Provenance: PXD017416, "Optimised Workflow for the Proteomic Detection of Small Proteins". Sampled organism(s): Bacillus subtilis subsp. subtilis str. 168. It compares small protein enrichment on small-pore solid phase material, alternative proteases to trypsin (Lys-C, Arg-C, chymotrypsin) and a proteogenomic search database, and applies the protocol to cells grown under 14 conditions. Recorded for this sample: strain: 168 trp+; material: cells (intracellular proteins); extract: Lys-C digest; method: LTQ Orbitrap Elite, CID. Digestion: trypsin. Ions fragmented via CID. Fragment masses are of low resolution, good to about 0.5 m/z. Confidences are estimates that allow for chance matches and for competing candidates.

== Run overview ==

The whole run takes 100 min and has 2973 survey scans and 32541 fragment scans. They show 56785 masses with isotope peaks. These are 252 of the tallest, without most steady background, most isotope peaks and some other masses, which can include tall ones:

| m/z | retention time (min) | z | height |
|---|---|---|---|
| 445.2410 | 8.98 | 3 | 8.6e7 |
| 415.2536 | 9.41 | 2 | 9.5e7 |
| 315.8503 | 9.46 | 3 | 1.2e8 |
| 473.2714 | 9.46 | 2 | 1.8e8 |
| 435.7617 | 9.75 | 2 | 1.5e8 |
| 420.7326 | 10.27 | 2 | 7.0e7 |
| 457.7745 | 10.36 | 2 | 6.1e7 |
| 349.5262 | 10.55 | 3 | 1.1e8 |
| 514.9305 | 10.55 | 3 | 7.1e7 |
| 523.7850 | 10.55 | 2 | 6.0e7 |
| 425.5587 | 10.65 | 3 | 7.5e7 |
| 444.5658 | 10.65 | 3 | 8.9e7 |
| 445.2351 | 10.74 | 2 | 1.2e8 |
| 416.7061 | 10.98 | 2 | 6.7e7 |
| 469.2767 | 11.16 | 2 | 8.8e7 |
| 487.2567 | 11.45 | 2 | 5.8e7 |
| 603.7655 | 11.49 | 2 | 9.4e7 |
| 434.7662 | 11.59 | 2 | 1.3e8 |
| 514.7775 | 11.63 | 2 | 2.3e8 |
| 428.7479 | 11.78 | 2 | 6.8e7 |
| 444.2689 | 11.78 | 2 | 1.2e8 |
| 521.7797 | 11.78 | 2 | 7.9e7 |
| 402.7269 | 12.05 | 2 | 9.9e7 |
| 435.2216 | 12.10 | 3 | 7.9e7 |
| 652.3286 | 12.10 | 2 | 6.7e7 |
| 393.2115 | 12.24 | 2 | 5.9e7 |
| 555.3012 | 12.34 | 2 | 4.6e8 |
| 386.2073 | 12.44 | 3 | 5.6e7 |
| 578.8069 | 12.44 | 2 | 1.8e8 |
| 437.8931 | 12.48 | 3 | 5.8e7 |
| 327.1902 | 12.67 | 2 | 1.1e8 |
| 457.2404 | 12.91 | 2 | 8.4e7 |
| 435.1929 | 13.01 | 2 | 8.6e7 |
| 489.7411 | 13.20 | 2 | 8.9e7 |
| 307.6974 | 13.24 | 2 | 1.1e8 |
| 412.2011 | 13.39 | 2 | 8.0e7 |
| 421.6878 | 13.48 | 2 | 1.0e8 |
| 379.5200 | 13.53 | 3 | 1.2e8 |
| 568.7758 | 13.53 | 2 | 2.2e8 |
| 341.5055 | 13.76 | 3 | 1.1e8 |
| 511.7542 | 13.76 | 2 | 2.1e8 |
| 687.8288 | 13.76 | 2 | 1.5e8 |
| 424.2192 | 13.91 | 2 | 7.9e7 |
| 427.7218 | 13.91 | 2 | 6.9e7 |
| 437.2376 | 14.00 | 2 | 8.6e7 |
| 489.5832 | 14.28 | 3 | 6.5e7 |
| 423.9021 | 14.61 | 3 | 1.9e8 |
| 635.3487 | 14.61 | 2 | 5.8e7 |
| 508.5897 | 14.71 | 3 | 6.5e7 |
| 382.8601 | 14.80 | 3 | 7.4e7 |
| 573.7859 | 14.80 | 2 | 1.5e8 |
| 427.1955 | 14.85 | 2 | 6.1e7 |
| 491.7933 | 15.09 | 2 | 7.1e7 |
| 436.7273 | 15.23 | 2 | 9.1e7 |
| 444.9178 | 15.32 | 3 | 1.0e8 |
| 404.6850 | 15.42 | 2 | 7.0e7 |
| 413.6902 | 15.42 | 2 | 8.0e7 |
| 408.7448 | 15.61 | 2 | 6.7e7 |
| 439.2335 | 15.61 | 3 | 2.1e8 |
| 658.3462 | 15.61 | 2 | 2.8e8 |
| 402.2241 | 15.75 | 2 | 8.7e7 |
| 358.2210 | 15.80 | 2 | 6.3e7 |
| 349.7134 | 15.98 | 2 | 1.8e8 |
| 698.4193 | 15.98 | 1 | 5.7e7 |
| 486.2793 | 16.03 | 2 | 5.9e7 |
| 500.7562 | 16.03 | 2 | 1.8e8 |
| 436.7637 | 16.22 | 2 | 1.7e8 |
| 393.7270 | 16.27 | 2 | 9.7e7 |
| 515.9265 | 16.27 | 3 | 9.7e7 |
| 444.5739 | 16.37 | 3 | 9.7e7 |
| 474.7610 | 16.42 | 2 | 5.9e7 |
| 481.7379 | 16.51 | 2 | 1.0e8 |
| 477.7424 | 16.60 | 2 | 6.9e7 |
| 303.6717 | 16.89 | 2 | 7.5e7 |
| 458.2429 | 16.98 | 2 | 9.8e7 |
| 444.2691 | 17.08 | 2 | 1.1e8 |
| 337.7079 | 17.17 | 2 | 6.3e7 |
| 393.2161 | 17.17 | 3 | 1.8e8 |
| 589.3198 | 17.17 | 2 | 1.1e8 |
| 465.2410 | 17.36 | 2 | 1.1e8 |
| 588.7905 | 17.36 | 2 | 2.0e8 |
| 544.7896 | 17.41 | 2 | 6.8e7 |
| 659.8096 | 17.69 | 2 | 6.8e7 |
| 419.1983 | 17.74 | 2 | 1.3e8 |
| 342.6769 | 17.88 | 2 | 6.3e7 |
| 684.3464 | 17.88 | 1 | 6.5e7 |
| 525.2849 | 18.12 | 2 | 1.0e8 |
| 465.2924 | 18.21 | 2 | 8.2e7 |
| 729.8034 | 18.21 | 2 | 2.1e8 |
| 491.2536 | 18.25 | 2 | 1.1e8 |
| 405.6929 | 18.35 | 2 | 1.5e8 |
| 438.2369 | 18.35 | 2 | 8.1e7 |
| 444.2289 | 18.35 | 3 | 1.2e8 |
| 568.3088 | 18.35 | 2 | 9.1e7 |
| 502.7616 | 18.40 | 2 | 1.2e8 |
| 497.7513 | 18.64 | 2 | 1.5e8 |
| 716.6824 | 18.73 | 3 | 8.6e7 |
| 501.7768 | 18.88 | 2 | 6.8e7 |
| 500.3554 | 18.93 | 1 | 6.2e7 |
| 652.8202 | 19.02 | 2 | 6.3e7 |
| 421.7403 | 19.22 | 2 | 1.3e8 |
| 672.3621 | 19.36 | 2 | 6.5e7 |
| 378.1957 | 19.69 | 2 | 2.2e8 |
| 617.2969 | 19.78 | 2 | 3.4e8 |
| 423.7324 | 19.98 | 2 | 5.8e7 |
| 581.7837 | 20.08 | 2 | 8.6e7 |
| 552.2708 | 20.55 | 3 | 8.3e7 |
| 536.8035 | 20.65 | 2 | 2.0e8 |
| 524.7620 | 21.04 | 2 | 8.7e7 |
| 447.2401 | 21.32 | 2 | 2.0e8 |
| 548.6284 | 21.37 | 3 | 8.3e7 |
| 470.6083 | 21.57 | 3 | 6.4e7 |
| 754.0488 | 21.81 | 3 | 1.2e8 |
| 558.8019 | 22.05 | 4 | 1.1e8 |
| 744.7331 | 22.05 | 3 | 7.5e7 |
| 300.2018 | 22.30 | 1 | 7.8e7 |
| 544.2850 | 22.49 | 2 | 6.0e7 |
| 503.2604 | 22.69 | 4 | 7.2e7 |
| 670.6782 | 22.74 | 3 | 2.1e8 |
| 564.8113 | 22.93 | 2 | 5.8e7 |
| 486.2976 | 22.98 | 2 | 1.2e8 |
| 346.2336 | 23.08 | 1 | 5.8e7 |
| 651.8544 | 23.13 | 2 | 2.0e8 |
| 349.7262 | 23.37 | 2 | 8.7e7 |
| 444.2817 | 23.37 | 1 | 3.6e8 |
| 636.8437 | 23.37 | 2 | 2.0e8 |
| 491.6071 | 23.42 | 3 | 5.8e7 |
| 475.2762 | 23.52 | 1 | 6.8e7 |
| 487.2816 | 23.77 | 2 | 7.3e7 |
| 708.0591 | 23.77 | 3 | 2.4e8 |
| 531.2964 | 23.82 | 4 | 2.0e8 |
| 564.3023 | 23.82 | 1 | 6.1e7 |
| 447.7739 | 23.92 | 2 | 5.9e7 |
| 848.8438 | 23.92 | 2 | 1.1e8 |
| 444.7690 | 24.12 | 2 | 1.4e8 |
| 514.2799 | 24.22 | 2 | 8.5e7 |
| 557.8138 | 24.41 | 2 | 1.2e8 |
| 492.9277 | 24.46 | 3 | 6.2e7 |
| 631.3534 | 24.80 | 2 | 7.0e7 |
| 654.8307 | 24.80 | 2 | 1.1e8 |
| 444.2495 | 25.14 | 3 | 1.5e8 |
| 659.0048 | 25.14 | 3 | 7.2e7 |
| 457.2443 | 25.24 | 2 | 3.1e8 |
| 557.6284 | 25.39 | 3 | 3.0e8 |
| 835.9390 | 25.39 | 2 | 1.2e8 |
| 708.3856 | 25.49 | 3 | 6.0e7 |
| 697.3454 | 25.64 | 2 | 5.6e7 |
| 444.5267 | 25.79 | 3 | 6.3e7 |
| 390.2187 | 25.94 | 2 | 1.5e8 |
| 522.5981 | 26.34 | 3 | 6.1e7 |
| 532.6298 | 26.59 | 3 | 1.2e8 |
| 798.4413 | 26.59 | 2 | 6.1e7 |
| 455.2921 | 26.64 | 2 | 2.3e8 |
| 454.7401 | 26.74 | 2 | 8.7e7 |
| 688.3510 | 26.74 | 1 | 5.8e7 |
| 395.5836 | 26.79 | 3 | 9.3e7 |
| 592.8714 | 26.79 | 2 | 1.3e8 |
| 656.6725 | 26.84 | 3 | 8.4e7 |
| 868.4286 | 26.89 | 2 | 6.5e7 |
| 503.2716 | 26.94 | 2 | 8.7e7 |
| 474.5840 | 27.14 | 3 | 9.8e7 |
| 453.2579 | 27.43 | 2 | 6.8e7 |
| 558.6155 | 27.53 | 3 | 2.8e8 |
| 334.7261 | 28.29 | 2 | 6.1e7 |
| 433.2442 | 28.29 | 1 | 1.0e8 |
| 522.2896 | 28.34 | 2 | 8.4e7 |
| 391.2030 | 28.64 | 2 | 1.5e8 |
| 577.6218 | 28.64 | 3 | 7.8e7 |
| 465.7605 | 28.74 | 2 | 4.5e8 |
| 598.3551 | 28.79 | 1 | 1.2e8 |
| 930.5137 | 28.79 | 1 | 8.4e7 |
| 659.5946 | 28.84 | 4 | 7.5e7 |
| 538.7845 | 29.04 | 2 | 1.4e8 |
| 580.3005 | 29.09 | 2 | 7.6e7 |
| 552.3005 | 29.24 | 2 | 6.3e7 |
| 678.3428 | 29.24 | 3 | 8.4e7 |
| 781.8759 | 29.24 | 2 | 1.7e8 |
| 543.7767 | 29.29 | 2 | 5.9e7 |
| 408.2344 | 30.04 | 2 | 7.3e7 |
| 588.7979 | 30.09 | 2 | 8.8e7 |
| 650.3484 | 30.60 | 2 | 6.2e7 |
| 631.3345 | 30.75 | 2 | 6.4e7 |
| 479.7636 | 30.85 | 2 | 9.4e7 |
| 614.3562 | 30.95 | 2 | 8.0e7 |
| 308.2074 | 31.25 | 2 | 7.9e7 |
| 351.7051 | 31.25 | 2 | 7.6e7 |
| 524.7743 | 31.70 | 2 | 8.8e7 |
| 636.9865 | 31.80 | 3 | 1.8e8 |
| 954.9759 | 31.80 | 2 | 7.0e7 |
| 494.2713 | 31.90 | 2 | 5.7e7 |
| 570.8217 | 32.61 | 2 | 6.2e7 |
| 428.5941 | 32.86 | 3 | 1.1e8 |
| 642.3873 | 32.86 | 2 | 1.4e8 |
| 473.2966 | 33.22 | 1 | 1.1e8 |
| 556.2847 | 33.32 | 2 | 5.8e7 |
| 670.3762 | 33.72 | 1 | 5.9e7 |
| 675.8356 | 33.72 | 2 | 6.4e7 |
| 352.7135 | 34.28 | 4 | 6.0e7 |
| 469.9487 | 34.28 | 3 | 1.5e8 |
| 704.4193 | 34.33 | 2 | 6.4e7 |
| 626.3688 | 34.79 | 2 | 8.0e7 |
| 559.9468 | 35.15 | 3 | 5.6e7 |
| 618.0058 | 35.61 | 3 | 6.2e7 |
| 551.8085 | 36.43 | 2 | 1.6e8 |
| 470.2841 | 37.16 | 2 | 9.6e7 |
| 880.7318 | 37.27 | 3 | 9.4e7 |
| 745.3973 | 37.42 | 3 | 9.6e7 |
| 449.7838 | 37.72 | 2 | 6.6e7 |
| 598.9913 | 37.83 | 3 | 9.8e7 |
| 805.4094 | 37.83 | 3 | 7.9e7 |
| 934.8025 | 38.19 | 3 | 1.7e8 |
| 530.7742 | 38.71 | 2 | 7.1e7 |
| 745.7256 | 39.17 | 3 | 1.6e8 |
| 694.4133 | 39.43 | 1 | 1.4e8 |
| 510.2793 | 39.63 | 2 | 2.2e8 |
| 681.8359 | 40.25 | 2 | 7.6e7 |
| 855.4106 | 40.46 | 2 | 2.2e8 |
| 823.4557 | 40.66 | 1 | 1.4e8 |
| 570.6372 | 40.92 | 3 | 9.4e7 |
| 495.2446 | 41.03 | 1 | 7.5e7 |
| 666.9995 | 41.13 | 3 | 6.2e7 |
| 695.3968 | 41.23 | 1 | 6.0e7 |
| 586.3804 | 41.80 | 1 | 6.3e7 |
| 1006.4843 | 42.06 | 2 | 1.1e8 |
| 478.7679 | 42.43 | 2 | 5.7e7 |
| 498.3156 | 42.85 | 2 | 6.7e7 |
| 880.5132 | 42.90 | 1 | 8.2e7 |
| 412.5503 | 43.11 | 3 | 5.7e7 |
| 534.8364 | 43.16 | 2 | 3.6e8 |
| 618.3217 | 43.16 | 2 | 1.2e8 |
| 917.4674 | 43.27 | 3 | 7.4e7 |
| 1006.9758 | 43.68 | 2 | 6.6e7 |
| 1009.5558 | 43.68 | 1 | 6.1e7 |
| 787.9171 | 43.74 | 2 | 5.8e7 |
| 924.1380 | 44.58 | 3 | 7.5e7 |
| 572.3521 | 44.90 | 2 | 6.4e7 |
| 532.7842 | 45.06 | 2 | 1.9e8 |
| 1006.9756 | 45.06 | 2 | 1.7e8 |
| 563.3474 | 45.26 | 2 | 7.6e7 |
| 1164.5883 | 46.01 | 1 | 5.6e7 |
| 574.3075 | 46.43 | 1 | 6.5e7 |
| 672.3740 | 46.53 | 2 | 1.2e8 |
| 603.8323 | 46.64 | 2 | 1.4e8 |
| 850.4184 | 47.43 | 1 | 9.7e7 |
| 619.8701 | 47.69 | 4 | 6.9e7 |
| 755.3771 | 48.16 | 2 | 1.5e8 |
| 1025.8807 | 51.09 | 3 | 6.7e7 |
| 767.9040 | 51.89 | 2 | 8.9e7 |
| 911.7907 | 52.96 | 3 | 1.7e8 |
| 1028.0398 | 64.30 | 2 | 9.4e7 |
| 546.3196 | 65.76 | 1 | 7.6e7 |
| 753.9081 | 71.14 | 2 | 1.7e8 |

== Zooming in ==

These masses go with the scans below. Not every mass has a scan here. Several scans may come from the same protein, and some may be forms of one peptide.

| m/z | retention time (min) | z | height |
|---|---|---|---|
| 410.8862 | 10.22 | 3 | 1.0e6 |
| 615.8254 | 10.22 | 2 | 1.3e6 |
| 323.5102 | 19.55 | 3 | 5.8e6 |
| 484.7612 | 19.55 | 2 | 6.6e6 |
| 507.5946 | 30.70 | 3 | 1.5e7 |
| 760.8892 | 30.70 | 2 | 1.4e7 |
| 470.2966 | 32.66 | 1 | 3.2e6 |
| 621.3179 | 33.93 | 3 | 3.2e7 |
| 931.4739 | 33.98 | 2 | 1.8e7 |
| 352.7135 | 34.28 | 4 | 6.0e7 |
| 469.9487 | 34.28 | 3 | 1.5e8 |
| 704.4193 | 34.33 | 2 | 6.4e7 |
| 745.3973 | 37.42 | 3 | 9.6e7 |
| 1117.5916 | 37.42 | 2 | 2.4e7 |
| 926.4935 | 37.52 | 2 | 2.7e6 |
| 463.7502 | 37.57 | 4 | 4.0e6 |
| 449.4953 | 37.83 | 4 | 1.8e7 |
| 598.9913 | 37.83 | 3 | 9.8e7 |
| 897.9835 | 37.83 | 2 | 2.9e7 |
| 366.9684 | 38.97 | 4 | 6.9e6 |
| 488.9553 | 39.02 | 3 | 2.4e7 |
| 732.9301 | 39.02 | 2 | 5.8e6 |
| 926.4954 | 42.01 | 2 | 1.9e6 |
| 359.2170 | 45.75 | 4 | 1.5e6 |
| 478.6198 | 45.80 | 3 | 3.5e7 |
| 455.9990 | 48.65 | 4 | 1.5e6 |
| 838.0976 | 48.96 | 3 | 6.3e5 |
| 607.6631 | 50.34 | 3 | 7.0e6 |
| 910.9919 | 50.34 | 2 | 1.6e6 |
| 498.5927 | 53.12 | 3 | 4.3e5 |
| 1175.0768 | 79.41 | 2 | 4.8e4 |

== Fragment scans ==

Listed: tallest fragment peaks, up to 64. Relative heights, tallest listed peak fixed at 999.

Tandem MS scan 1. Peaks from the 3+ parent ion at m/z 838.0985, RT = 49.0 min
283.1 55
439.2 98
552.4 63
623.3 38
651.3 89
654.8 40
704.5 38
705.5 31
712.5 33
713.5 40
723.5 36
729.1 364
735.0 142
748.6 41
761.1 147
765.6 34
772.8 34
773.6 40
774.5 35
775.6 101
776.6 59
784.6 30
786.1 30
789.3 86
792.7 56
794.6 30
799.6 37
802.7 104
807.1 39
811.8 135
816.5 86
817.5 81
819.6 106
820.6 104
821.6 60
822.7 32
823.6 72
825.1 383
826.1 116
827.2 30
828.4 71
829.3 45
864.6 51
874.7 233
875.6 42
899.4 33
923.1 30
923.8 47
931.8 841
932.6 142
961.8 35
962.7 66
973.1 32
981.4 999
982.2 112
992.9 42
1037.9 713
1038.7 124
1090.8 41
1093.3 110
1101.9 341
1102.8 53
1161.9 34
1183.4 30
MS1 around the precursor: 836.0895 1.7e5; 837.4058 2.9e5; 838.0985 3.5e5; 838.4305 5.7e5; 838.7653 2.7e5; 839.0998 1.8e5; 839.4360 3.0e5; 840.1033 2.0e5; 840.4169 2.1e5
Peak labels: 981.4: y18++ | 931.8: y17++ | 1037.9: y19++ | 825.1: y15++ | 1101.9: y20++ | 874.7: y16++ | 761.1: y14++ | 735.0: y20+++ | 439.2: b3+ | 651.3: b5+ | 789.3: y21+++ | 552.4: b4+ | 283.1: a2+ | 864.6: b7+ | 704.5: b13++ | 765.6: b6+
Candidate peptides:
1) FYQIVNVQSDAAAVQEFDRLAK, 90%

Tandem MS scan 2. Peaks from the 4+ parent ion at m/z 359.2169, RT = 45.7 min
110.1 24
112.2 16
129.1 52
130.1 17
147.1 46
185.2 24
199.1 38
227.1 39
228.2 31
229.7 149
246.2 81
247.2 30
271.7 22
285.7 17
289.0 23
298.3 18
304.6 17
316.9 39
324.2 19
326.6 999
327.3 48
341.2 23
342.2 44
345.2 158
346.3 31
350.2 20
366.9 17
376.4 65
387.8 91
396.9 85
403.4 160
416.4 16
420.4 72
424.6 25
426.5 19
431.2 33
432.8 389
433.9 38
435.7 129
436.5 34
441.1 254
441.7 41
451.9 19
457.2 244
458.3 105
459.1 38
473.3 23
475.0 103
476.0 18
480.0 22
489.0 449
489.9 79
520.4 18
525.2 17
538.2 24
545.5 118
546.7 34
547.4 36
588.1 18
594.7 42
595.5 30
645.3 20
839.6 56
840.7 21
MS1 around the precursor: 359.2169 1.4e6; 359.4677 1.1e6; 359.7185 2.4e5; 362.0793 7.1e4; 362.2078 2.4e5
Peak labels: 326.6: y8+++ or b8+++ | 489.0: b8++ | 432.8: y7++ | 457.2: b4+ | 403.4: y10+++ | 345.2: y3+ | 229.7: y4++ | 545.5: b9++ | 396.9: b10+++ | 246.2: y2+ | 420.4: b7++ | 376.4: y6++ | 839.6: b7+ | 129.1: y1-H2O+ | 327.3: y3-H2O+ | 147.1: y1+ | 342.2: b3+ | 227.1: b2+ | 199.1: a2+ | 110.1: imm H | 840.7: b7+ M+1
Candidate peptides:
1) [+26.0157]-ISDDIIRHIVVK, 90%

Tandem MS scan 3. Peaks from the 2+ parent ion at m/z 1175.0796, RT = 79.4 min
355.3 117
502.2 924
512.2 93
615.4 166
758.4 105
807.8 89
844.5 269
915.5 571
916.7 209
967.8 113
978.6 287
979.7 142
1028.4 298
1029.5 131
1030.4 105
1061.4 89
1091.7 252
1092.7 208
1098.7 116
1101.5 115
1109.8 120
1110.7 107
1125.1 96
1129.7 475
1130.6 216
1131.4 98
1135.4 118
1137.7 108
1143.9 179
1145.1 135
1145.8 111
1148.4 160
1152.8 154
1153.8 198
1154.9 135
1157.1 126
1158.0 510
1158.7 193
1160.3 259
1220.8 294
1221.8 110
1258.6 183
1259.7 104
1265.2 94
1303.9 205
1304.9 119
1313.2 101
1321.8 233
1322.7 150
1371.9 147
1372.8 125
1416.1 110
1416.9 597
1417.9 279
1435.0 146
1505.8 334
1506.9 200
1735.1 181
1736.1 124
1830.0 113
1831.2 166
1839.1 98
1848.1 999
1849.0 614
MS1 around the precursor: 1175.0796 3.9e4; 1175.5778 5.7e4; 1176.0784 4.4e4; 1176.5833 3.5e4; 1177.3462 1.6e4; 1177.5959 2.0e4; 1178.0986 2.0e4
Peak labels: 1848.1: b16+ | 502.2: y4+ | 1849.0: b16+ M+1 | 1416.9: b12-H2O+ | 915.5: y8+ | 1129.7: y10+ | 1505.8: b13+ | 1028.4: y9+ | 1220.8: b10+ | 978.6: b8+ | 1417.9: b12-H2O+ M+1 | 844.5: y7+ | 1091.7: b9+ | 1321.8: b11+ | 1130.6: y10+ M+1 | 1092.7: b9+ M+1 | 1506.9: b13+ M+1 | 1258.6: y11+ | 1735.1: b15+ | 1831.2: b16-NH3+ | 615.4: y5+ | 1322.7: b11+ M+1 | 1371.9: y12+ | 1435.0: b12+ | 979.7: b8+ M+1 | 1029.5: y9+ M+1 | 1372.8: y12+ M+1 | 1736.1: b15+ M+1 | 355.3: a3+ | 1830.0: b16-H2O+ | 1221.8: b10+ M+1 | 1259.7: y11+ M+1 | 512.2: b4+
Candidate peptides:
1) [+26.0157]-NLEEPQQLLETLADNLPEQE, 30%
2) none of these, 70%

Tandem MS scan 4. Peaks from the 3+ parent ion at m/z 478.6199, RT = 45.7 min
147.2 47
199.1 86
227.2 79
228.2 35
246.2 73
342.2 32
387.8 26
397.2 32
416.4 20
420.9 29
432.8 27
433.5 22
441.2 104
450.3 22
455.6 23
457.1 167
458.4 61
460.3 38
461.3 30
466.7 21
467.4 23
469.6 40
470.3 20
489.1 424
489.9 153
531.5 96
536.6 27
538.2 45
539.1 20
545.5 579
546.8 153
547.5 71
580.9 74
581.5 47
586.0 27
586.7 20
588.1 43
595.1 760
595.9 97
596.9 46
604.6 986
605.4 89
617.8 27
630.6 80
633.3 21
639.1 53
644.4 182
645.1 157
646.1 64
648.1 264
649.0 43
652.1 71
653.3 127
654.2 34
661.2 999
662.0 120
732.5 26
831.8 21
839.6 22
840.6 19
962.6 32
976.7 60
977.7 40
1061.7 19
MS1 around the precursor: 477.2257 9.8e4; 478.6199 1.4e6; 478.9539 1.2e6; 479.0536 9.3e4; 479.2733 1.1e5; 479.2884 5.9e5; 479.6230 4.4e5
The same neutral mass as scan 2, at another charge and at about the same time. The peaks in common include that scan's b2+, b4+, b7+, b8++, b9++, y1+ and y2+.
Peak labels: 604.6: y10++ | 595.1: b10++ | 545.5: b9++ | 489.1: b8++ | 648.1: y11++ | 644.4: b11++ | 457.1: b4+ | 546.8: y9++ | 441.2: y4-NH3+ | 199.1: a2+ | 227.2: b2+ | 246.2: y2+ | 976.7: b8+ | 147.2: y1+ | 839.6: b7+
Candidate peptides:
1) [+26.0157]-ISDDIIRHIVVK, 80%
2) none of these, 20%

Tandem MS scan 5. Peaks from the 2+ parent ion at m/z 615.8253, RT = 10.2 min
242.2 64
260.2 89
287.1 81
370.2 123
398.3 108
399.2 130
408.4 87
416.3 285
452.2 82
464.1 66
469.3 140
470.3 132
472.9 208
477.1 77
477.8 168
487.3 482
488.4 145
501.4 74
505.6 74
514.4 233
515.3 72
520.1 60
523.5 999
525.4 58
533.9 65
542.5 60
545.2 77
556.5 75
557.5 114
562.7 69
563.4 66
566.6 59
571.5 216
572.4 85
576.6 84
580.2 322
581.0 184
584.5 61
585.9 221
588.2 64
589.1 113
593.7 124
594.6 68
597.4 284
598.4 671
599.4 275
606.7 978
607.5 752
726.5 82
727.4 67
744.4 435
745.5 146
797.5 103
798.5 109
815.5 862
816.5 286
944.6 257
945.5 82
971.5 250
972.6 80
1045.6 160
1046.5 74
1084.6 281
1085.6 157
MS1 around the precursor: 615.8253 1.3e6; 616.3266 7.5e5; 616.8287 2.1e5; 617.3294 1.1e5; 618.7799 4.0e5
Peak labels: 523.5: y9++ | 606.7: precursor-H2O++ | 815.5: y7+ | 598.4: y5-NH3+ or b6-H2O+ | 487.3: y4+ | 744.4: y6+ | 580.2: y10++ | 816.5: y7+ M+1 | 416.3: b4+ or y3+ | 1084.6: b10+ | 944.6: y8+ | 971.5: b9+ | 472.9: y8++ | 1045.6: y9+ | 1085.6: b10+ M+1 | 745.5: y6+ M+1 | 488.4: y4+ M+1 | 469.3: y4-H2O+ or b5-H2O+ | 399.2: b4-NH3+ | 798.5: y7-NH3+ | 398.3: b4-H2O+ | 797.5: y7-H2O+ or b8-H2O+ | 260.2: y2+ | 408.4: y7++ | 945.5: y8+ M+1 | 287.1: b3+ | 972.6: b9+ M+1 | 1046.5: y9+ M+1 | 242.2: y2-H2O+
Candidate peptides:
1) ANTEAEQARIK, 99%

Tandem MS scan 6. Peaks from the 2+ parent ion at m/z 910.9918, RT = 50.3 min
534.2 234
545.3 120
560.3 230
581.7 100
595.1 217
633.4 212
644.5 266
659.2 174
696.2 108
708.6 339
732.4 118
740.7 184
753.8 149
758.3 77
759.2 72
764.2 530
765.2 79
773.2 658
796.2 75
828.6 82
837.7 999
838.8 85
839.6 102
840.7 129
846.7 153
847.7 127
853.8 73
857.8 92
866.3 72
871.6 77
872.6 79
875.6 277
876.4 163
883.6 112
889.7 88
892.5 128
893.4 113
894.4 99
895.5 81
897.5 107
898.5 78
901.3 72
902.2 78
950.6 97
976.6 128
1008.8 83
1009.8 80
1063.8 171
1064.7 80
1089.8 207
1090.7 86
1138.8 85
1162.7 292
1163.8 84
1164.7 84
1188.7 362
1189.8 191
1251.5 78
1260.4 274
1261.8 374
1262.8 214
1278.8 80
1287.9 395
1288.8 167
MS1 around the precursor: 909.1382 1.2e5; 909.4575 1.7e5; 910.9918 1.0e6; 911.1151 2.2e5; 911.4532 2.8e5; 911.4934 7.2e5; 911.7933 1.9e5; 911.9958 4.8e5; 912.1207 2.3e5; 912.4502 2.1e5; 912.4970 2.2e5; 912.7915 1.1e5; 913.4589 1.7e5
Peak labels: 837.7: b14++ | 773.2: b13++ | 1287.9: b11+ | 1188.7: b10+ | 708.6: b12++ | 534.2: y4+ | 633.4: y5+ | 1189.8: b10+ M+1 | 740.7: y12++ | 1288.8: b11+ M+1 | 976.6: b8+ | 732.4: y6+ | 839.6: b7+ | 1138.8: y9+ | 902.2: precursor-H2O++
Candidate peptides:
1) [+26.0157]-ISDDIIRHIVVKEEE, 40%
2) none of these, 60%

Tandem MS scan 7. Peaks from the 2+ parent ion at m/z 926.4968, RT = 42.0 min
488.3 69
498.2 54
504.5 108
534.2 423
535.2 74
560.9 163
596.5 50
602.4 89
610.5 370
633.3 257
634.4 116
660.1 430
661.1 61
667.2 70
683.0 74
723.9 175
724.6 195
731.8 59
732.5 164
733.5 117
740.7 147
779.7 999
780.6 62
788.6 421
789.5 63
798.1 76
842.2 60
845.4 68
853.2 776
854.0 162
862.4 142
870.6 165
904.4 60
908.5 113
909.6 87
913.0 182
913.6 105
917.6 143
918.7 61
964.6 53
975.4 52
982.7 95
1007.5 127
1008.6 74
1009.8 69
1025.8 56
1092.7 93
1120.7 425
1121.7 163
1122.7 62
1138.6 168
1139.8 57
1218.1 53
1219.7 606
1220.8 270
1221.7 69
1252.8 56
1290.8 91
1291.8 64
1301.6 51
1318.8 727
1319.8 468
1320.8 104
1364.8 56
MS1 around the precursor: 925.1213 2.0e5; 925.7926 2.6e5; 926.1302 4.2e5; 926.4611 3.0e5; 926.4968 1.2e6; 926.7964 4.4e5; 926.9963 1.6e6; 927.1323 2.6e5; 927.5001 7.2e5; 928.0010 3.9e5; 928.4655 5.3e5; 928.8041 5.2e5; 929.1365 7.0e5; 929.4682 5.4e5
Peak labels: 853.2: b14++ | 1318.8: b11+ | 1219.7: b10+ | 1319.8: b11+ M+1 | 660.1: b11++ | 1120.7: b9+ | 534.2: y4+ | 788.6: b13++ | 610.5: b10++ | 1220.8: b10+ M+1 | 633.3: y5+ | 1138.6: y9+ | 870.6: b7+ | 732.5: y6+ | 1121.7: b9+ M+1 | 560.9: b9++ or y9-H2O++ | 740.7: y12++ | 917.6: precursor-H2O++ | 1007.5: b8+ | 634.4: y5+ M+1 | 504.5: b8++ | 982.7: y8+ | 1092.7: a9+ | 1290.8: a11+ | 798.1: y13++ | 1008.6: b8+ M+1 | 535.2: y4+ M+1 | 683.0: y11++ | 488.3: b4+ | 845.4: y7+ | 1139.8: y9+ M+1 | 1364.8: y11+ | 964.6: y8-H2O+ | 1301.6: b11-NH3+
Candidate peptides:
1) [+57.0215]-ISDDIIRHIVVKEEE, 65%
2) ISD[+57.0215]DIIRHIVVKEEE, 5%
3) none of these, 30%
The fragments leave the site open.

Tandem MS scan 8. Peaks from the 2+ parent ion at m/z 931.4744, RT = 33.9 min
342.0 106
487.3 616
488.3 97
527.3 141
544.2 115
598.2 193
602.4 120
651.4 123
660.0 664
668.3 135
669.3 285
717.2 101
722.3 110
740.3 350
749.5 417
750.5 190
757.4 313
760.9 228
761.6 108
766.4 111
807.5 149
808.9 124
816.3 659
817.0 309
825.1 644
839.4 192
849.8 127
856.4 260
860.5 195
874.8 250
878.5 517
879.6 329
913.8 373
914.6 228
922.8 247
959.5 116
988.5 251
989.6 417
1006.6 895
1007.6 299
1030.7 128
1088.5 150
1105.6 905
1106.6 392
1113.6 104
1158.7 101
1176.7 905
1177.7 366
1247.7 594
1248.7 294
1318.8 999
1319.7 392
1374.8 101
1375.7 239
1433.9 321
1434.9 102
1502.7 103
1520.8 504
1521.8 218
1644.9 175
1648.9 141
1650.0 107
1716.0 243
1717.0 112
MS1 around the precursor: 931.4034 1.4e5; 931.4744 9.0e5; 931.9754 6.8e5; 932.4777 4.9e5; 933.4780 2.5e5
Relative to scan 1, the neutral mass is about 650.34 Da lighter. The peaks in common include that scan's y14++, y15++ and y16++.
Peak labels: 1318.8: y12+ | 1105.6: y9+ | 1176.7: y10+ | 1006.6: y8+ | 660.0: y12++ | 825.1: y15++ | 487.3: y4+ | 1247.7: y11+ | 878.5: y7+ | 1520.8: y14+ | 749.5: y6+ | 1319.7: y12+ M+1 | 1106.6: y9+ M+1 | 1177.7: y10+ M+1 | 740.3: b8-NH3+ | 879.6: y7+ M+1 | 1433.9: y13+ | 757.4: b8+ | 1007.6: y8+ M+1 | 1248.7: y11+ M+1 | 669.3: b7-NH3+ | 856.4: b9+ | 988.5: y8-H2O+ | 874.8: y16++ | 922.8: precursor-H2O++ | 1375.7: b13+ | 760.9: y14++ | 1521.8: y14+ M+1 | 860.5: y7-H2O+ | 598.2: b6-NH3+ | 839.4: b9-NH3+ | 750.5: y6+ M+1 | 1644.9: b15+ | 1088.5: y9-NH3+ | 1648.9: y15+ | 527.3: b5-NH3+ | 668.3: b7-H2O+ | 602.4: y5+ | 544.2: b5+ | 766.4: b14++ | 1650.0: y15+ M+1 | 1113.6: b11+ | 1502.7: y14-H2O+ | 1434.9: y13+ M+1 | 1158.7: y10-H2O+ | 488.3: y4+ M+1
Candidate peptides:
1) NVQSDAAAVQEFDRLAK, 99%

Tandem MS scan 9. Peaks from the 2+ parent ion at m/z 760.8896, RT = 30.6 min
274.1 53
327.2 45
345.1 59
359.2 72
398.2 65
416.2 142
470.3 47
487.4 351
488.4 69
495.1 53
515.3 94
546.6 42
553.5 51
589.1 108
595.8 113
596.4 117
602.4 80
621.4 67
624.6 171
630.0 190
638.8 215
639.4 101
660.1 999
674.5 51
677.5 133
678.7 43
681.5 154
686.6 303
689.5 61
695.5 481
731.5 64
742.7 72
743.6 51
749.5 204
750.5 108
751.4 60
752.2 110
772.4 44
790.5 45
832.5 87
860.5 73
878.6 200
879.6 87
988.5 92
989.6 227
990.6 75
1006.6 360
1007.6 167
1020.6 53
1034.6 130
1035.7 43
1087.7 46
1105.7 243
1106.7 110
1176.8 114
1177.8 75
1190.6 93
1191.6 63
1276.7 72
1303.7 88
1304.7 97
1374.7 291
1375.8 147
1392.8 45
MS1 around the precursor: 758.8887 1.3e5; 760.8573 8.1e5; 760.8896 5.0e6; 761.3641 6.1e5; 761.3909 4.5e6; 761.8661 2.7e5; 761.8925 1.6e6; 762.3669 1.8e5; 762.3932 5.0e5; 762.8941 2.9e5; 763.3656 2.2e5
Compared with scan 8, the neutral mass is about 341.17 Da lighter. Shared peaks include that scan's y4+, y5+, y6+, y7+, y8+, y9+, y10+ and y12++. Moved by the same mass: that scan's b8+ to 416.2 (b5+ here), b9+ to 515.3 (b6+ here), b11+ to 772.4 (b8+ here), b13+ to 1034.6 (b10+ here), b15+ to 1303.7 (b12+ here).
Peak labels: 660.1: y12++ | 1006.6: y8+ | 487.4: y4+ | 1374.7: b13+ | 1105.7: y9+ | 989.6: y8-NH3+ | 749.5: y6+ | 878.6: y7+ | 624.6: y11++ | 1007.6: y8+ M+1 | 1375.8: b13+ M+1 | 416.2: b5+ | 1034.6: b10+ | 1176.8: y10+ | 752.2: precursor-H2O++ | 1106.7: y9+ M+1 | 589.1: y10++ | 750.5: y6+ M+1 | 515.3: b6+ | 1190.6: b11+ | 988.5: y8-H2O+ | 1303.7: b12+ | 879.6: y7+ M+1 | 602.4: y5+ | 1177.8: y10+ M+1 | 990.6: y8-NH3+ M+1 | 860.5: y7-H2O+ | 488.4: y4+ M+1 | 398.2: b5-H2O+ | 731.5: y6-H2O+ | 1191.6: b11+ M+1 | 345.1: b4+ | 274.1: b3+ | 553.5: y9++ | 470.3: y4-NH3+ | 1087.7: y9-H2O+ | 327.2: b4-H2O+ | 772.4: b8+ | 1035.7: b10+ M+1
Candidate peptides:
1) SDAAAVQEFDRLAK, 99%

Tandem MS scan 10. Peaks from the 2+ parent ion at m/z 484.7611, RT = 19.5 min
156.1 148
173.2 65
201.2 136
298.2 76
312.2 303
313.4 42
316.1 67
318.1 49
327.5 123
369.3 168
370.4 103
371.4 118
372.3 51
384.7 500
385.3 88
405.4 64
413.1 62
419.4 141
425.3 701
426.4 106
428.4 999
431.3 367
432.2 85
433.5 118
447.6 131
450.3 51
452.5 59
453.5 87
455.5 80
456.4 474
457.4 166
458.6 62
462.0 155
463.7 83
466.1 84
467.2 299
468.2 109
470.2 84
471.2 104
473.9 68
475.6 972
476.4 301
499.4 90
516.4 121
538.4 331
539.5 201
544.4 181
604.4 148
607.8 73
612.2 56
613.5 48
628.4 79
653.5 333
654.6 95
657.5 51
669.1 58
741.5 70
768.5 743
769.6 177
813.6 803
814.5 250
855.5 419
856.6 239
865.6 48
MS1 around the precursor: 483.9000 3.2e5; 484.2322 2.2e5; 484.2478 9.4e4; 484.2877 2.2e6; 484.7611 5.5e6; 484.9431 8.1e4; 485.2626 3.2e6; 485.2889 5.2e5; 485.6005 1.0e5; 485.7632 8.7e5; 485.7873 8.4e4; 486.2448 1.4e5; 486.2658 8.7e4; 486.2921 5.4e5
Peak labels: 428.4: y7++ | 475.6: precursor-H2O++ | 813.6: b7+ | 768.5: y6+ | 425.3: y3+ | 384.7: y6++ | 855.5: y7+ | 431.3: b4+ | 653.5: y5+ | 538.4: y4+ | 312.2: y2+ | 814.5: b7+ M+1 | 856.6: y7+ M+1 | 544.4: b5+ | 769.6: y6+ M+1 | 156.1: y1+ | 201.2: b2+ | 327.5: y5++ | 516.4: a5+ | 426.4: y3+ M+1 | 654.6: y5+ M+1 | 432.2: b4+ M+1 | 298.2: b3-H2O+ | 173.2: a2+ | 657.5: b6+
Candidate peptides:
1) ISDDIIRH, 99%

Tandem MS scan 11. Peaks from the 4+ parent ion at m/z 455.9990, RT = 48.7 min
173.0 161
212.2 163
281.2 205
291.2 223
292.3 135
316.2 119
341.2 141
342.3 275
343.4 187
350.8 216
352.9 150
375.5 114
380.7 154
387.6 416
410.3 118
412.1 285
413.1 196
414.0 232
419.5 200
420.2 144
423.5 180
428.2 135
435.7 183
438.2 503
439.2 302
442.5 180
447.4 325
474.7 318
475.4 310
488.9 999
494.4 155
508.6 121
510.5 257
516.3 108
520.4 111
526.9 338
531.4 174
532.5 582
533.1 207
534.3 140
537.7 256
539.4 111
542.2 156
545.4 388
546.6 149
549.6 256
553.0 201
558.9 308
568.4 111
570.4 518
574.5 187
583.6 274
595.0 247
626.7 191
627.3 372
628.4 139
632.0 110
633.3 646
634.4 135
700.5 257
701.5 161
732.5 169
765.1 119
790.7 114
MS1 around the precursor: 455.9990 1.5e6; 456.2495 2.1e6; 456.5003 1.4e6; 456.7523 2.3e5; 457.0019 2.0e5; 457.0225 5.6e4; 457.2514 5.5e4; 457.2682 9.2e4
Relative to scan 2, this peptide measures about 387.13 Da heavier. Recurring here: that scan's b3+, b8++ and b9++. Moved by the same mass, divided by the ion's charge: scan 2's y2+ to 633.3 (y5+ here), y3+ to 732.5 (y6+ here), y4++ to 423.5 (y7++ here), y7++ to 626.7 (y10++ here), y10+++ to 532.5 (y13+++ here).
Peak labels: 488.9: b8++ | 633.3: y5+ | 532.5: y13+++ | 545.4: b9++ | 558.9: b14+++ | 342.3: b3+ | 595.0: b10++ | 626.7: y10++ | 423.5: y7++ | 732.5: y6+ | 634.4: y5+ M+1
Candidate peptides:
1) [+26.0157]-ISDDIIRHIVVKEEE, 65%
2) none of these, 35%

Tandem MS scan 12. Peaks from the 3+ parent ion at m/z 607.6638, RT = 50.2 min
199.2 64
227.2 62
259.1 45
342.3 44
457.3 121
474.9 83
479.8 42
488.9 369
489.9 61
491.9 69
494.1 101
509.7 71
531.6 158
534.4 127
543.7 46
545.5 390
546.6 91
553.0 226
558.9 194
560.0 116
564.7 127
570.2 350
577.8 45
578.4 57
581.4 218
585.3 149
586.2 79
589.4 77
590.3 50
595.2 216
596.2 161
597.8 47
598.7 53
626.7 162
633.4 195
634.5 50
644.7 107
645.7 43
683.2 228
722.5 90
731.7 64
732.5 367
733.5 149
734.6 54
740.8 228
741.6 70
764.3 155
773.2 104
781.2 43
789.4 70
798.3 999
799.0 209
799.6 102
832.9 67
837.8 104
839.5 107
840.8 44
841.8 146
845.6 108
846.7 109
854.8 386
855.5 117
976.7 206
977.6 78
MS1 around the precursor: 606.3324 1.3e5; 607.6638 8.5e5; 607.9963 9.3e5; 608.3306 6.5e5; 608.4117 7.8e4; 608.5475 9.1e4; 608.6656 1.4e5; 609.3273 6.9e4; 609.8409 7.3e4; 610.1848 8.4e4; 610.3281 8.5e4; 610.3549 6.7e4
Compared with scan 2, the neutral mass is about 387.13 Da heavier. Recurring here: that scan's b2+, b3+, b4+, b7+, b8++ and b9++. Moved by the same mass, divided by the ion's charge: that scan's y1+ to 534.4 (y4+ here), y2+ to 633.4 (y5+ here), y3+ to 732.5 (y6+ here), y7++ to 626.7 (y10++ here).
Peak labels: 798.3: y13++ | 545.5: b9++ | 488.9: b8++ | 732.5: y6+ | 570.2: y9++ or b5+ | 740.8: y12++ | 683.2: y11++ | 595.2: b10++ | 976.7: b8+ | 633.4: y5+ | 558.9: b14+++ | 626.7: y10++ | 764.3: b13-H2O++ | 733.5: y6+ M+1 | 841.8: y14++ | 534.4: y4+ | 457.3: b4+ | 845.6: y7+ | 839.5: b7+ | 644.7: b11++ | 837.8: b14++ | 773.2: b13++ | 494.1: y12+++ | 977.6: b8+ M+1 | 491.9: y8++ | 199.2: a2+ | 227.2: b2+ | 634.5: y5+ M+1 | 259.1: y2-H2O+ | 342.3: b3+
Candidate peptides:
1) [+26.0157]-ISDDIIRHIVVKEEE, 90%

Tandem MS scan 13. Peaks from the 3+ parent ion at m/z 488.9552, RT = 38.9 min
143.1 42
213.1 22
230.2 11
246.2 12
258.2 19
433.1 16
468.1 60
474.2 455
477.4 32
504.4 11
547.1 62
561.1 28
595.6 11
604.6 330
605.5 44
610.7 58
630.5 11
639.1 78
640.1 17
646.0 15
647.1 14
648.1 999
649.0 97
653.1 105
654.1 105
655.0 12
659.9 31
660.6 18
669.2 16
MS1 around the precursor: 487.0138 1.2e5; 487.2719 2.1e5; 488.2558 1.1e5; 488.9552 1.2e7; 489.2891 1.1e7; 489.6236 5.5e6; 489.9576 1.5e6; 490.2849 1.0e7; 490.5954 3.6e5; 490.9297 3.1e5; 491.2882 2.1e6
Peak labels: 648.1: y11++ | 604.6: y10++ | 547.1: y9++ | 610.7: b10++ | 143.1: a1+ | 659.9: b11++ | 561.1: b9++
Candidate peptides:
1) [+57.0215]-ISDDIIRHIVVK, 80%
2) none of these, 20%

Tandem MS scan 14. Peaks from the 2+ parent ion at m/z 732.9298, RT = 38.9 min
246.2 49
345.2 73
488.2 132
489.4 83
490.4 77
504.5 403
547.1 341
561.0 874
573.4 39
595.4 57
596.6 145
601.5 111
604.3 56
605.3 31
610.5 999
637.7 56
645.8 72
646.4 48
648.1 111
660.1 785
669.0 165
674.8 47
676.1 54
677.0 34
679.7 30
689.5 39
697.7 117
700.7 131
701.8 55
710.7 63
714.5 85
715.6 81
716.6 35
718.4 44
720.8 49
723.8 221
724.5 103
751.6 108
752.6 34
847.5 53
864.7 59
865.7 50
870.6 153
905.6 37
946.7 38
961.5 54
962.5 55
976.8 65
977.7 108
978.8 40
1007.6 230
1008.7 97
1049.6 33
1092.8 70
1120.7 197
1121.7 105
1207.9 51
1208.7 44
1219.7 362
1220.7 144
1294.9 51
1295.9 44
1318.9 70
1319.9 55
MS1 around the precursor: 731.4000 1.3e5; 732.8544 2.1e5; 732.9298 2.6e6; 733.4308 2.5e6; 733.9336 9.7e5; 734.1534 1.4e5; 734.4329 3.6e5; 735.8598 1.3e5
Compared with scan 2, this peptide measures about 31.01 Da heavier. Shared peaks include scan 2's y2+. Moved by the same mass, divided by the ion's charge: scan 2's b4+ to 488.2, b7+ to 870.6, b8++ to 504.5, b9++ to 561.0.
Peak labels: 610.5: b10++ | 561.0: b9++ | 660.1: b11++ | 504.5: b8++ | 1219.7: b10+ | 547.1: y9++ | 1007.6: b8+ | 723.8: precursor-H2O++ | 1120.7: b9+ | 870.6: b7+ | 1220.7: b10+ M+1 | 488.2: b4+ | 648.1: y11++ | 751.6: y6+ | 977.7: y8+ | 1121.7: b9+ M+1 | 1008.7: b8+ M+1 | 714.5: b6+ | 1318.9: b11+ | 1092.8: y9+ | 864.7: y7+ | 595.4: y5+ | 1319.9: b11+ M+1 | 847.5: y7-NH3+ | 1207.9: y10+ | 1294.9: y11+ | 246.2: y2+ | 1208.7: y10+ M+1 | 1295.9: y11+ M+1 | 978.8: y8+ M+1 | 573.4: a5+ | 752.6: y6+ M+1
Candidate peptides:
1) [+57.0215]-ISDDIIRHIVVK, 90%

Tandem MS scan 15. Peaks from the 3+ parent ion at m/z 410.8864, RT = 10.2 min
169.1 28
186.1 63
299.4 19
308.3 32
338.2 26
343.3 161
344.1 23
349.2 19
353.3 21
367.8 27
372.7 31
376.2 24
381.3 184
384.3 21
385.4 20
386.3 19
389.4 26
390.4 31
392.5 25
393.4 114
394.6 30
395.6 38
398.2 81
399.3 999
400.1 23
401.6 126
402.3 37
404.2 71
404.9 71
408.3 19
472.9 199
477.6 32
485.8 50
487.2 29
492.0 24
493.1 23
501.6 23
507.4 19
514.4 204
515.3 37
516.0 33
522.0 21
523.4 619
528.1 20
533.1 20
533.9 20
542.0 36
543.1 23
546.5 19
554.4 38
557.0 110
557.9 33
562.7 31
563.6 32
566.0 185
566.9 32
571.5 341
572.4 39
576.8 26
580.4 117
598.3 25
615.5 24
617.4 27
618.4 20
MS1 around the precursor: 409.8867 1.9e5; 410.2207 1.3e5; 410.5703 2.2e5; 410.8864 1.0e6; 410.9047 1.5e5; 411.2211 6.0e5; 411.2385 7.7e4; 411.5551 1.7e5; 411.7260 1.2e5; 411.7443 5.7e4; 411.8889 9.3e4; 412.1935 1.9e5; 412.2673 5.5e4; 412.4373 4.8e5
The same neutral mass as scan 5, in a different charge state and at about the same time. Shared peaks include scan 5's y8++, y9++ and y10++.
Peak labels: 523.4: y9++ | 571.5: y10-H2O++ | 514.4: y9-H2O++ | 472.9: y8++ | 580.4: y10++ | 398.2: b4-H2O+ or y3-H2O+ | 186.1: b2+ | 615.5: y5+
Candidate peptides:
1) ANTEAEQARIK, 99%

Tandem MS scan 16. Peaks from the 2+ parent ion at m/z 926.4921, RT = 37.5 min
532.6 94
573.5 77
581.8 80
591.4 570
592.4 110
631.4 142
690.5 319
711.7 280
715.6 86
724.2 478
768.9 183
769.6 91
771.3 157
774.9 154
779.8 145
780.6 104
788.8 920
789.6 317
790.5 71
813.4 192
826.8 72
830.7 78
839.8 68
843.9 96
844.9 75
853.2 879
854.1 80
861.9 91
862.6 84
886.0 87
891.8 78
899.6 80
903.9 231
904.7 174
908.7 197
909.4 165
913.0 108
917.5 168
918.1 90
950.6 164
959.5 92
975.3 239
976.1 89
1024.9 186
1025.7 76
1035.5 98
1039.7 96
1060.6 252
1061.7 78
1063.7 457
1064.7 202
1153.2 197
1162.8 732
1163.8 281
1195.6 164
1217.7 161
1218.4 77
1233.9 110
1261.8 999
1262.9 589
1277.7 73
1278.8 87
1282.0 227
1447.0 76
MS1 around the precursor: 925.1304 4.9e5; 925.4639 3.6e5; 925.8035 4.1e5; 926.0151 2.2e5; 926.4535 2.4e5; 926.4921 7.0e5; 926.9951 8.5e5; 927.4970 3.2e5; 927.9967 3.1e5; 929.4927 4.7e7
Peak labels: 1261.8: b11+ | 788.8: b13++ | 853.2: b14++ | 1162.8: b10+ | 1262.9: b11+ M+1 | 591.4: y4+ | 724.2: b12++ | 1063.7: b9+ | 690.5: y5+ | 1163.8: b10+ M+1 | 711.7: y11++ | 1064.7: b9+ M+1 | 813.4: b7+ | 917.5: precursor-H2O++ | 1195.6: y9+ | 950.6: b8+ | 592.4: y4+ M+1 | 1039.7: y8+ | 532.6: b9++ | 1447.0: b12+ | 826.8: y13++
Candidate peptides:
1) ISDDIIRHIVVK[+57.0215]EEE, 45%
2) ISDDIIRHIVVKE[+57.0215]EE, 25%
3) none of these, 30%
The fragments leave the site open.

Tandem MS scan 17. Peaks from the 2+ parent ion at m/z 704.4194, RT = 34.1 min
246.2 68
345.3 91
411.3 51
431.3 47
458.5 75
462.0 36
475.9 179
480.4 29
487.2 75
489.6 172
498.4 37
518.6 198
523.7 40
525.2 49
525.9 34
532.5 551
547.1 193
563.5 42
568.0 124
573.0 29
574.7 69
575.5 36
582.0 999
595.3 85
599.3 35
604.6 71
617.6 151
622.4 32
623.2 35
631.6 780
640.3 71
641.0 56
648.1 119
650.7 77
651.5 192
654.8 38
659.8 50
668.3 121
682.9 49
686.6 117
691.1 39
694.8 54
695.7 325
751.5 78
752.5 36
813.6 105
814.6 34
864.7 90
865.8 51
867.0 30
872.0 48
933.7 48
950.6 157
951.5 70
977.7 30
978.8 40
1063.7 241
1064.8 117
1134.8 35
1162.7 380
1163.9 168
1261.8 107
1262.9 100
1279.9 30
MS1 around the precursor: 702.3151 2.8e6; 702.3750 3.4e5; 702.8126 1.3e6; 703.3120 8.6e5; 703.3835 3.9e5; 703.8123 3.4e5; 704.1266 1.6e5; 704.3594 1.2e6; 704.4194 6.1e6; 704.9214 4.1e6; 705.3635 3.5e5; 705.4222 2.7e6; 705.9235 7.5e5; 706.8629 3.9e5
Compared with scan 14, this peptide measures about 57.02 Da lighter. Shared peaks include scan 14's y2+, y5+, y6+, y7+, y8+, y9++ and y11++. Moved by the same mass, divided by the ion's charge: scan 14's b4+ to 431.3, b7+ to 813.6, b8+ to 950.6, b8++ to 475.9, b9+ to 1063.7.
Peak labels: 582.0: b10++ | 631.6: b11++ | 532.5: b9++ | 1162.7: b10+ | 695.7: precursor-H2O++ | 1063.7: b9+ | 547.1: y9++ | 475.9: b8++ | 489.6: y8++ | 1163.9: b10+ M+1 | 950.6: b8+ | 648.1: y11++ | 1064.8: b9+ M+1 | 1261.8: b11+ | 813.6: b7+ | 1262.9: b11+ M+1 | 345.3: y3+ | 864.7: y7+ | 595.3: y5+ | 751.5: y6+ | 458.5: y4+ | 951.5: b8+ M+1 | 246.2: y2+ | 865.8: y7+ M+1 | 933.7: b8-NH3+ | 431.3: b4+ | 752.5: y6+ M+1 | 1134.8: a10+ | 814.6: b7+ M+1 | 977.7: y8+
Candidate peptides:
1) ISDDIIRHIVVK, 99%

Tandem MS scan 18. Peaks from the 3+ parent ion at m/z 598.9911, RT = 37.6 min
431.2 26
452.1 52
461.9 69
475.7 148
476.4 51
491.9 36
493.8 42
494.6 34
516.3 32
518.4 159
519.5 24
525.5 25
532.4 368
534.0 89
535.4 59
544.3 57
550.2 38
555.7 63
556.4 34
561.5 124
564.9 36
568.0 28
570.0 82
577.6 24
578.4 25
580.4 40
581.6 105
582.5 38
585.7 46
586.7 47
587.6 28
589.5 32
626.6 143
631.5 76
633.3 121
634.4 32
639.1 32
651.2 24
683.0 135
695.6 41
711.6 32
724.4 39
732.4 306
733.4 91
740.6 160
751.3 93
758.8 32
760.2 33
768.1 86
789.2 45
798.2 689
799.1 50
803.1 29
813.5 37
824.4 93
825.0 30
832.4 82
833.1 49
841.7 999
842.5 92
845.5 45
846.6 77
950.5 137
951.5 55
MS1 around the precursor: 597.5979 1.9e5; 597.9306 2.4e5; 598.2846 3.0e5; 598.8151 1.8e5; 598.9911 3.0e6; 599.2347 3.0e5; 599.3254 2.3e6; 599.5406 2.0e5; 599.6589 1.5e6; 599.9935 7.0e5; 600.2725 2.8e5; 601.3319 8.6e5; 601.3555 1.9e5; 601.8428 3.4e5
Against scan 12, the neutral mass is about 26.02 Da lighter. Recurring here: scan 12's y5+, y6+, y7+, y10++, y11++, y12++, y13++ and y14++. Moved by the same mass, divided by the ion's charge: that scan's b4+ to 431.2, b7+ to 813.5, b8+ to 950.5, b8++ to 475.7, b14++ to 824.4.
Peak labels: 841.7: y14++ | 798.2: y13++ | 532.4: b9++ or y13+++ | 732.4: y6+ | 740.6: y12++ | 475.7: b8++ | 626.6: y10++ | 950.5: b8+ | 683.0: y11++ | 633.3: y5+ | 824.4: b14++ | 733.4: y6+ M+1 | 534.0: y4+ | 570.0: y9++ | 544.3: b5+ | 951.5: b8+ M+1 | 845.5: y7+ | 813.5: b7+ | 634.4: y5+ M+1 | 431.2: b4+
Candidate peptides:
1) ISDDIIRHIVVKEEE, 99%

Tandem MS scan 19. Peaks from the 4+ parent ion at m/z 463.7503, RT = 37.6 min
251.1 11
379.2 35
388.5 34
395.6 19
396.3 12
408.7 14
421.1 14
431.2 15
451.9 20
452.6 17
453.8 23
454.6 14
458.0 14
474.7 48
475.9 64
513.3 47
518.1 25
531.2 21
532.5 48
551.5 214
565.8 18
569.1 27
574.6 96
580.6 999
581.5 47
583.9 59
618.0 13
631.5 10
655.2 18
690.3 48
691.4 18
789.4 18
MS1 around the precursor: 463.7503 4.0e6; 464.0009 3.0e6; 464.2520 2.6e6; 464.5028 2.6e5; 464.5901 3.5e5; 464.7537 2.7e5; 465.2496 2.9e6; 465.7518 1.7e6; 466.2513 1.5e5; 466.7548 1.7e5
Peak labels: 580.6: y14+++ | 551.5: y13+++ | 574.6: y14-H2O+++ | 475.9: b8++ | 532.5: b9++ | 474.7: y11+++ | 690.3: y5+ | 451.9: y7++ | 691.4: y5+ M+1
Candidate peptides:
1) ISDDIIRHIVVKE[+57.0215]EE, 25%
2) ISDDIIRHIVVKEE[+57.0215]E, 25%
3) ISDDIIRHIVVKEEE[+57.0215], 20%
4) ISDDIIRHIVVK[+57.0215]EEE, 5%
5) none of these, 25%
The fragments leave the site open.

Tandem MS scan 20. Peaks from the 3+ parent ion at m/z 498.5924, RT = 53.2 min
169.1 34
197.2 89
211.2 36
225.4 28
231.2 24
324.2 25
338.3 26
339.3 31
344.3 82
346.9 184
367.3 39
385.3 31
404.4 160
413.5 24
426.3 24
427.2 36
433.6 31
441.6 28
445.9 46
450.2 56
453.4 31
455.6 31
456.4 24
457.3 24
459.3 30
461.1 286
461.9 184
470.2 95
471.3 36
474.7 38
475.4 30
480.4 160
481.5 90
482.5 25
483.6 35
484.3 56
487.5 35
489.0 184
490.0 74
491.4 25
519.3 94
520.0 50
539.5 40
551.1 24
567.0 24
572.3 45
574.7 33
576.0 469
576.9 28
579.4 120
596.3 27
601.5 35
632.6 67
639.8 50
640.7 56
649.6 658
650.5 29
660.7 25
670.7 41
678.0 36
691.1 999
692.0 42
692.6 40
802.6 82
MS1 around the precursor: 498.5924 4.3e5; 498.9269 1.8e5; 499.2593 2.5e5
Peak labels: 649.6: y10++ | 576.0: y9++ | 346.9: y5++ or y8+++ | 404.4: y6++ | 579.4: y4+ | 519.3: y8++ | 197.2: b2+ | 344.3: b3+ | 802.6: b7+ | 572.3: b5+ | 678.0: y11++ | 457.3: b4+
Candidate peptides:
1) [+26.0157]-LGFLDDDIERFK, 80%
2) none of these, 20%

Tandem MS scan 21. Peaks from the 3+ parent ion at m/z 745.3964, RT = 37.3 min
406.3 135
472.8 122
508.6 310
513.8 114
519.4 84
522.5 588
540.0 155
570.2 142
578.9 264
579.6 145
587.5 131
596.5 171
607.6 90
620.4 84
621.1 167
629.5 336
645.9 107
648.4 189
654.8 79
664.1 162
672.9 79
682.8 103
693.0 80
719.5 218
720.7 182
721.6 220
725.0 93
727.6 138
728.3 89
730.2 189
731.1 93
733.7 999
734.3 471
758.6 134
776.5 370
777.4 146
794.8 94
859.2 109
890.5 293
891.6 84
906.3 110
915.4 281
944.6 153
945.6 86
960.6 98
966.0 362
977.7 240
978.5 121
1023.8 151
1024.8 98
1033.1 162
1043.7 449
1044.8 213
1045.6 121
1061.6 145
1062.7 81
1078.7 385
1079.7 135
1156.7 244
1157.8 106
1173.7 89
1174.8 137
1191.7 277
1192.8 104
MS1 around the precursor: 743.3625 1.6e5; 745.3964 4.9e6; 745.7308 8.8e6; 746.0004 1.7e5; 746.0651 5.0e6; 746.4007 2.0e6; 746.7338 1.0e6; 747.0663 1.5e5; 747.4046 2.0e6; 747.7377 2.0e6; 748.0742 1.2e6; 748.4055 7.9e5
Peak labels: 522.5: b9++ | 1043.7: b9+ | 1078.7: y11+ | 776.5: y8+ | 966.0: b18++ | 629.5: b11++ | 890.5: y9+ | 1191.7: y12+ | 578.9: b10++ | 1156.7: b10+ | 719.5: y7+ | 730.2: b13++ | 648.4: y6+ | 596.5: y12++ | 664.1: b12-H2O++ | 540.0: y11++ | 944.6: b8+ | 777.4: y8+ M+1 | 1061.6: y11-NH3+ | 406.3: y4+ | 1079.7: y11+ M+1 | 758.6: b14++ | 472.8: b8++ | 645.9: y13++ | 1157.8: b10+ M+1 | 1192.8: y12+ M+1 | 945.6: b8+ M+1 | 891.6: y9+ M+1 | 519.4: y5+ | 1062.7: y11-NH3+ M+1 | 672.9: b12++
Candidate peptides:
1) AVIERFNNVLTSNGAEITGTK, 99%

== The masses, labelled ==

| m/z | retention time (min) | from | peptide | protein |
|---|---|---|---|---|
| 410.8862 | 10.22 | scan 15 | ANTEAEQARIK | cwlO |
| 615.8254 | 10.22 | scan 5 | ANTEAEQARIK | cwlO |
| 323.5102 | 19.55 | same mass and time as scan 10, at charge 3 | ISDDIIRH | rpsF |
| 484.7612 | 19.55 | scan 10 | ISDDIIRH | rpsF |
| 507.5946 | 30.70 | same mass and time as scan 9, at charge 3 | SDAAAVQEFDRLAK | rpsF |
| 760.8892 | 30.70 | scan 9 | SDAAAVQEFDRLAK | rpsF |
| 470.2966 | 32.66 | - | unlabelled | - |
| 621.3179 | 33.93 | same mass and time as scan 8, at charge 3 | NVQSDAAAVQEFDRLAK | rpsF |
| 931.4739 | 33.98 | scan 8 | NVQSDAAAVQEFDRLAK | rpsF |
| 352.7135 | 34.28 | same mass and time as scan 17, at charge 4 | ISDDIIRHIVVK | rpsF |
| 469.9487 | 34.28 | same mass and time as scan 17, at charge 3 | ISDDIIRHIVVK | rpsF |
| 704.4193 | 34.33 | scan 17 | ISDDIIRHIVVK | rpsF |
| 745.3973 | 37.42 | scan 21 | AVIERFNNVLTSNGAEITGTK | rpsF |
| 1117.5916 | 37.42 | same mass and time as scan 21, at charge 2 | AVIERFNNVLTSNGAEITGTK | rpsF |
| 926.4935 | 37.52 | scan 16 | ISDDIIRHIVVK[+57.0215]EEE (only a guess) | rpsF, if the peptide is right |
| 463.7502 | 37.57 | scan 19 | ISDDIIRHIVVKE[+57.0215]EE (only a guess) | rpsF, if the peptide is right |
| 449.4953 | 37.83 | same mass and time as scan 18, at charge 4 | ISDDIIRHIVVKEEE | rpsF |
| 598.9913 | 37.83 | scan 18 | ISDDIIRHIVVKEEE | rpsF |
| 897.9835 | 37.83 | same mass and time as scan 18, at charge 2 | ISDDIIRHIVVKEEE | rpsF |
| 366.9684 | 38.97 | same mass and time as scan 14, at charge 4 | [+57.0215]-ISDDIIRHIVVK | rpsF |
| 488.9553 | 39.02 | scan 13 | [+57.0215]-ISDDIIRHIVVK (uncertain) | rpsF, if the peptide is right |
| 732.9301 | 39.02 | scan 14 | [+57.0215]-ISDDIIRHIVVK | rpsF |
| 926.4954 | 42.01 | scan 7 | [+57.0215]-ISDDIIRHIVVKEEE (uncertain) | rpsF, if the peptide is right |
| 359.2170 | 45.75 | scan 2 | [+26.0157]-ISDDIIRHIVVK | rpsF |
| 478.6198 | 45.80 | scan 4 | [+26.0157]-ISDDIIRHIVVK (uncertain) | rpsF, if the peptide is right |
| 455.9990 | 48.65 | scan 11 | [+26.0157]-ISDDIIRHIVVKEEE (uncertain) | rpsF, if the peptide is right |
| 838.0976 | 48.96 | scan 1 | FYQIVNVQSDAAAVQEFDRLAK | rpsF |
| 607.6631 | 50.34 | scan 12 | [+26.0157]-ISDDIIRHIVVKEEE | rpsF |
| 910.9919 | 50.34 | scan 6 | [+26.0157]-ISDDIIRHIVVKEEE (only a guess) | rpsF, if the peptide is right |
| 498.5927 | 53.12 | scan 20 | [+26.0157]-LGFLDDDIERFK (uncertain) | yqaP, if the peptide is right |
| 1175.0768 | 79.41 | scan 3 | [+26.0157]-NLEEPQQLLETLADNLPEQE (only a guess) | yqaP, if the peptide is right |

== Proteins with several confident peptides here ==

- Scans 1, 2, 8, 9, 10, 12, 14, 17, 18 and 21: 7 peptides of Small ribosomal subunit protein bS6 (rpsF, P21468). These scans cover residues 21-41 and 59-95 of its 95 residues. Scans 4, 6, 7, 11, 13, 16 and 19 may belong here too.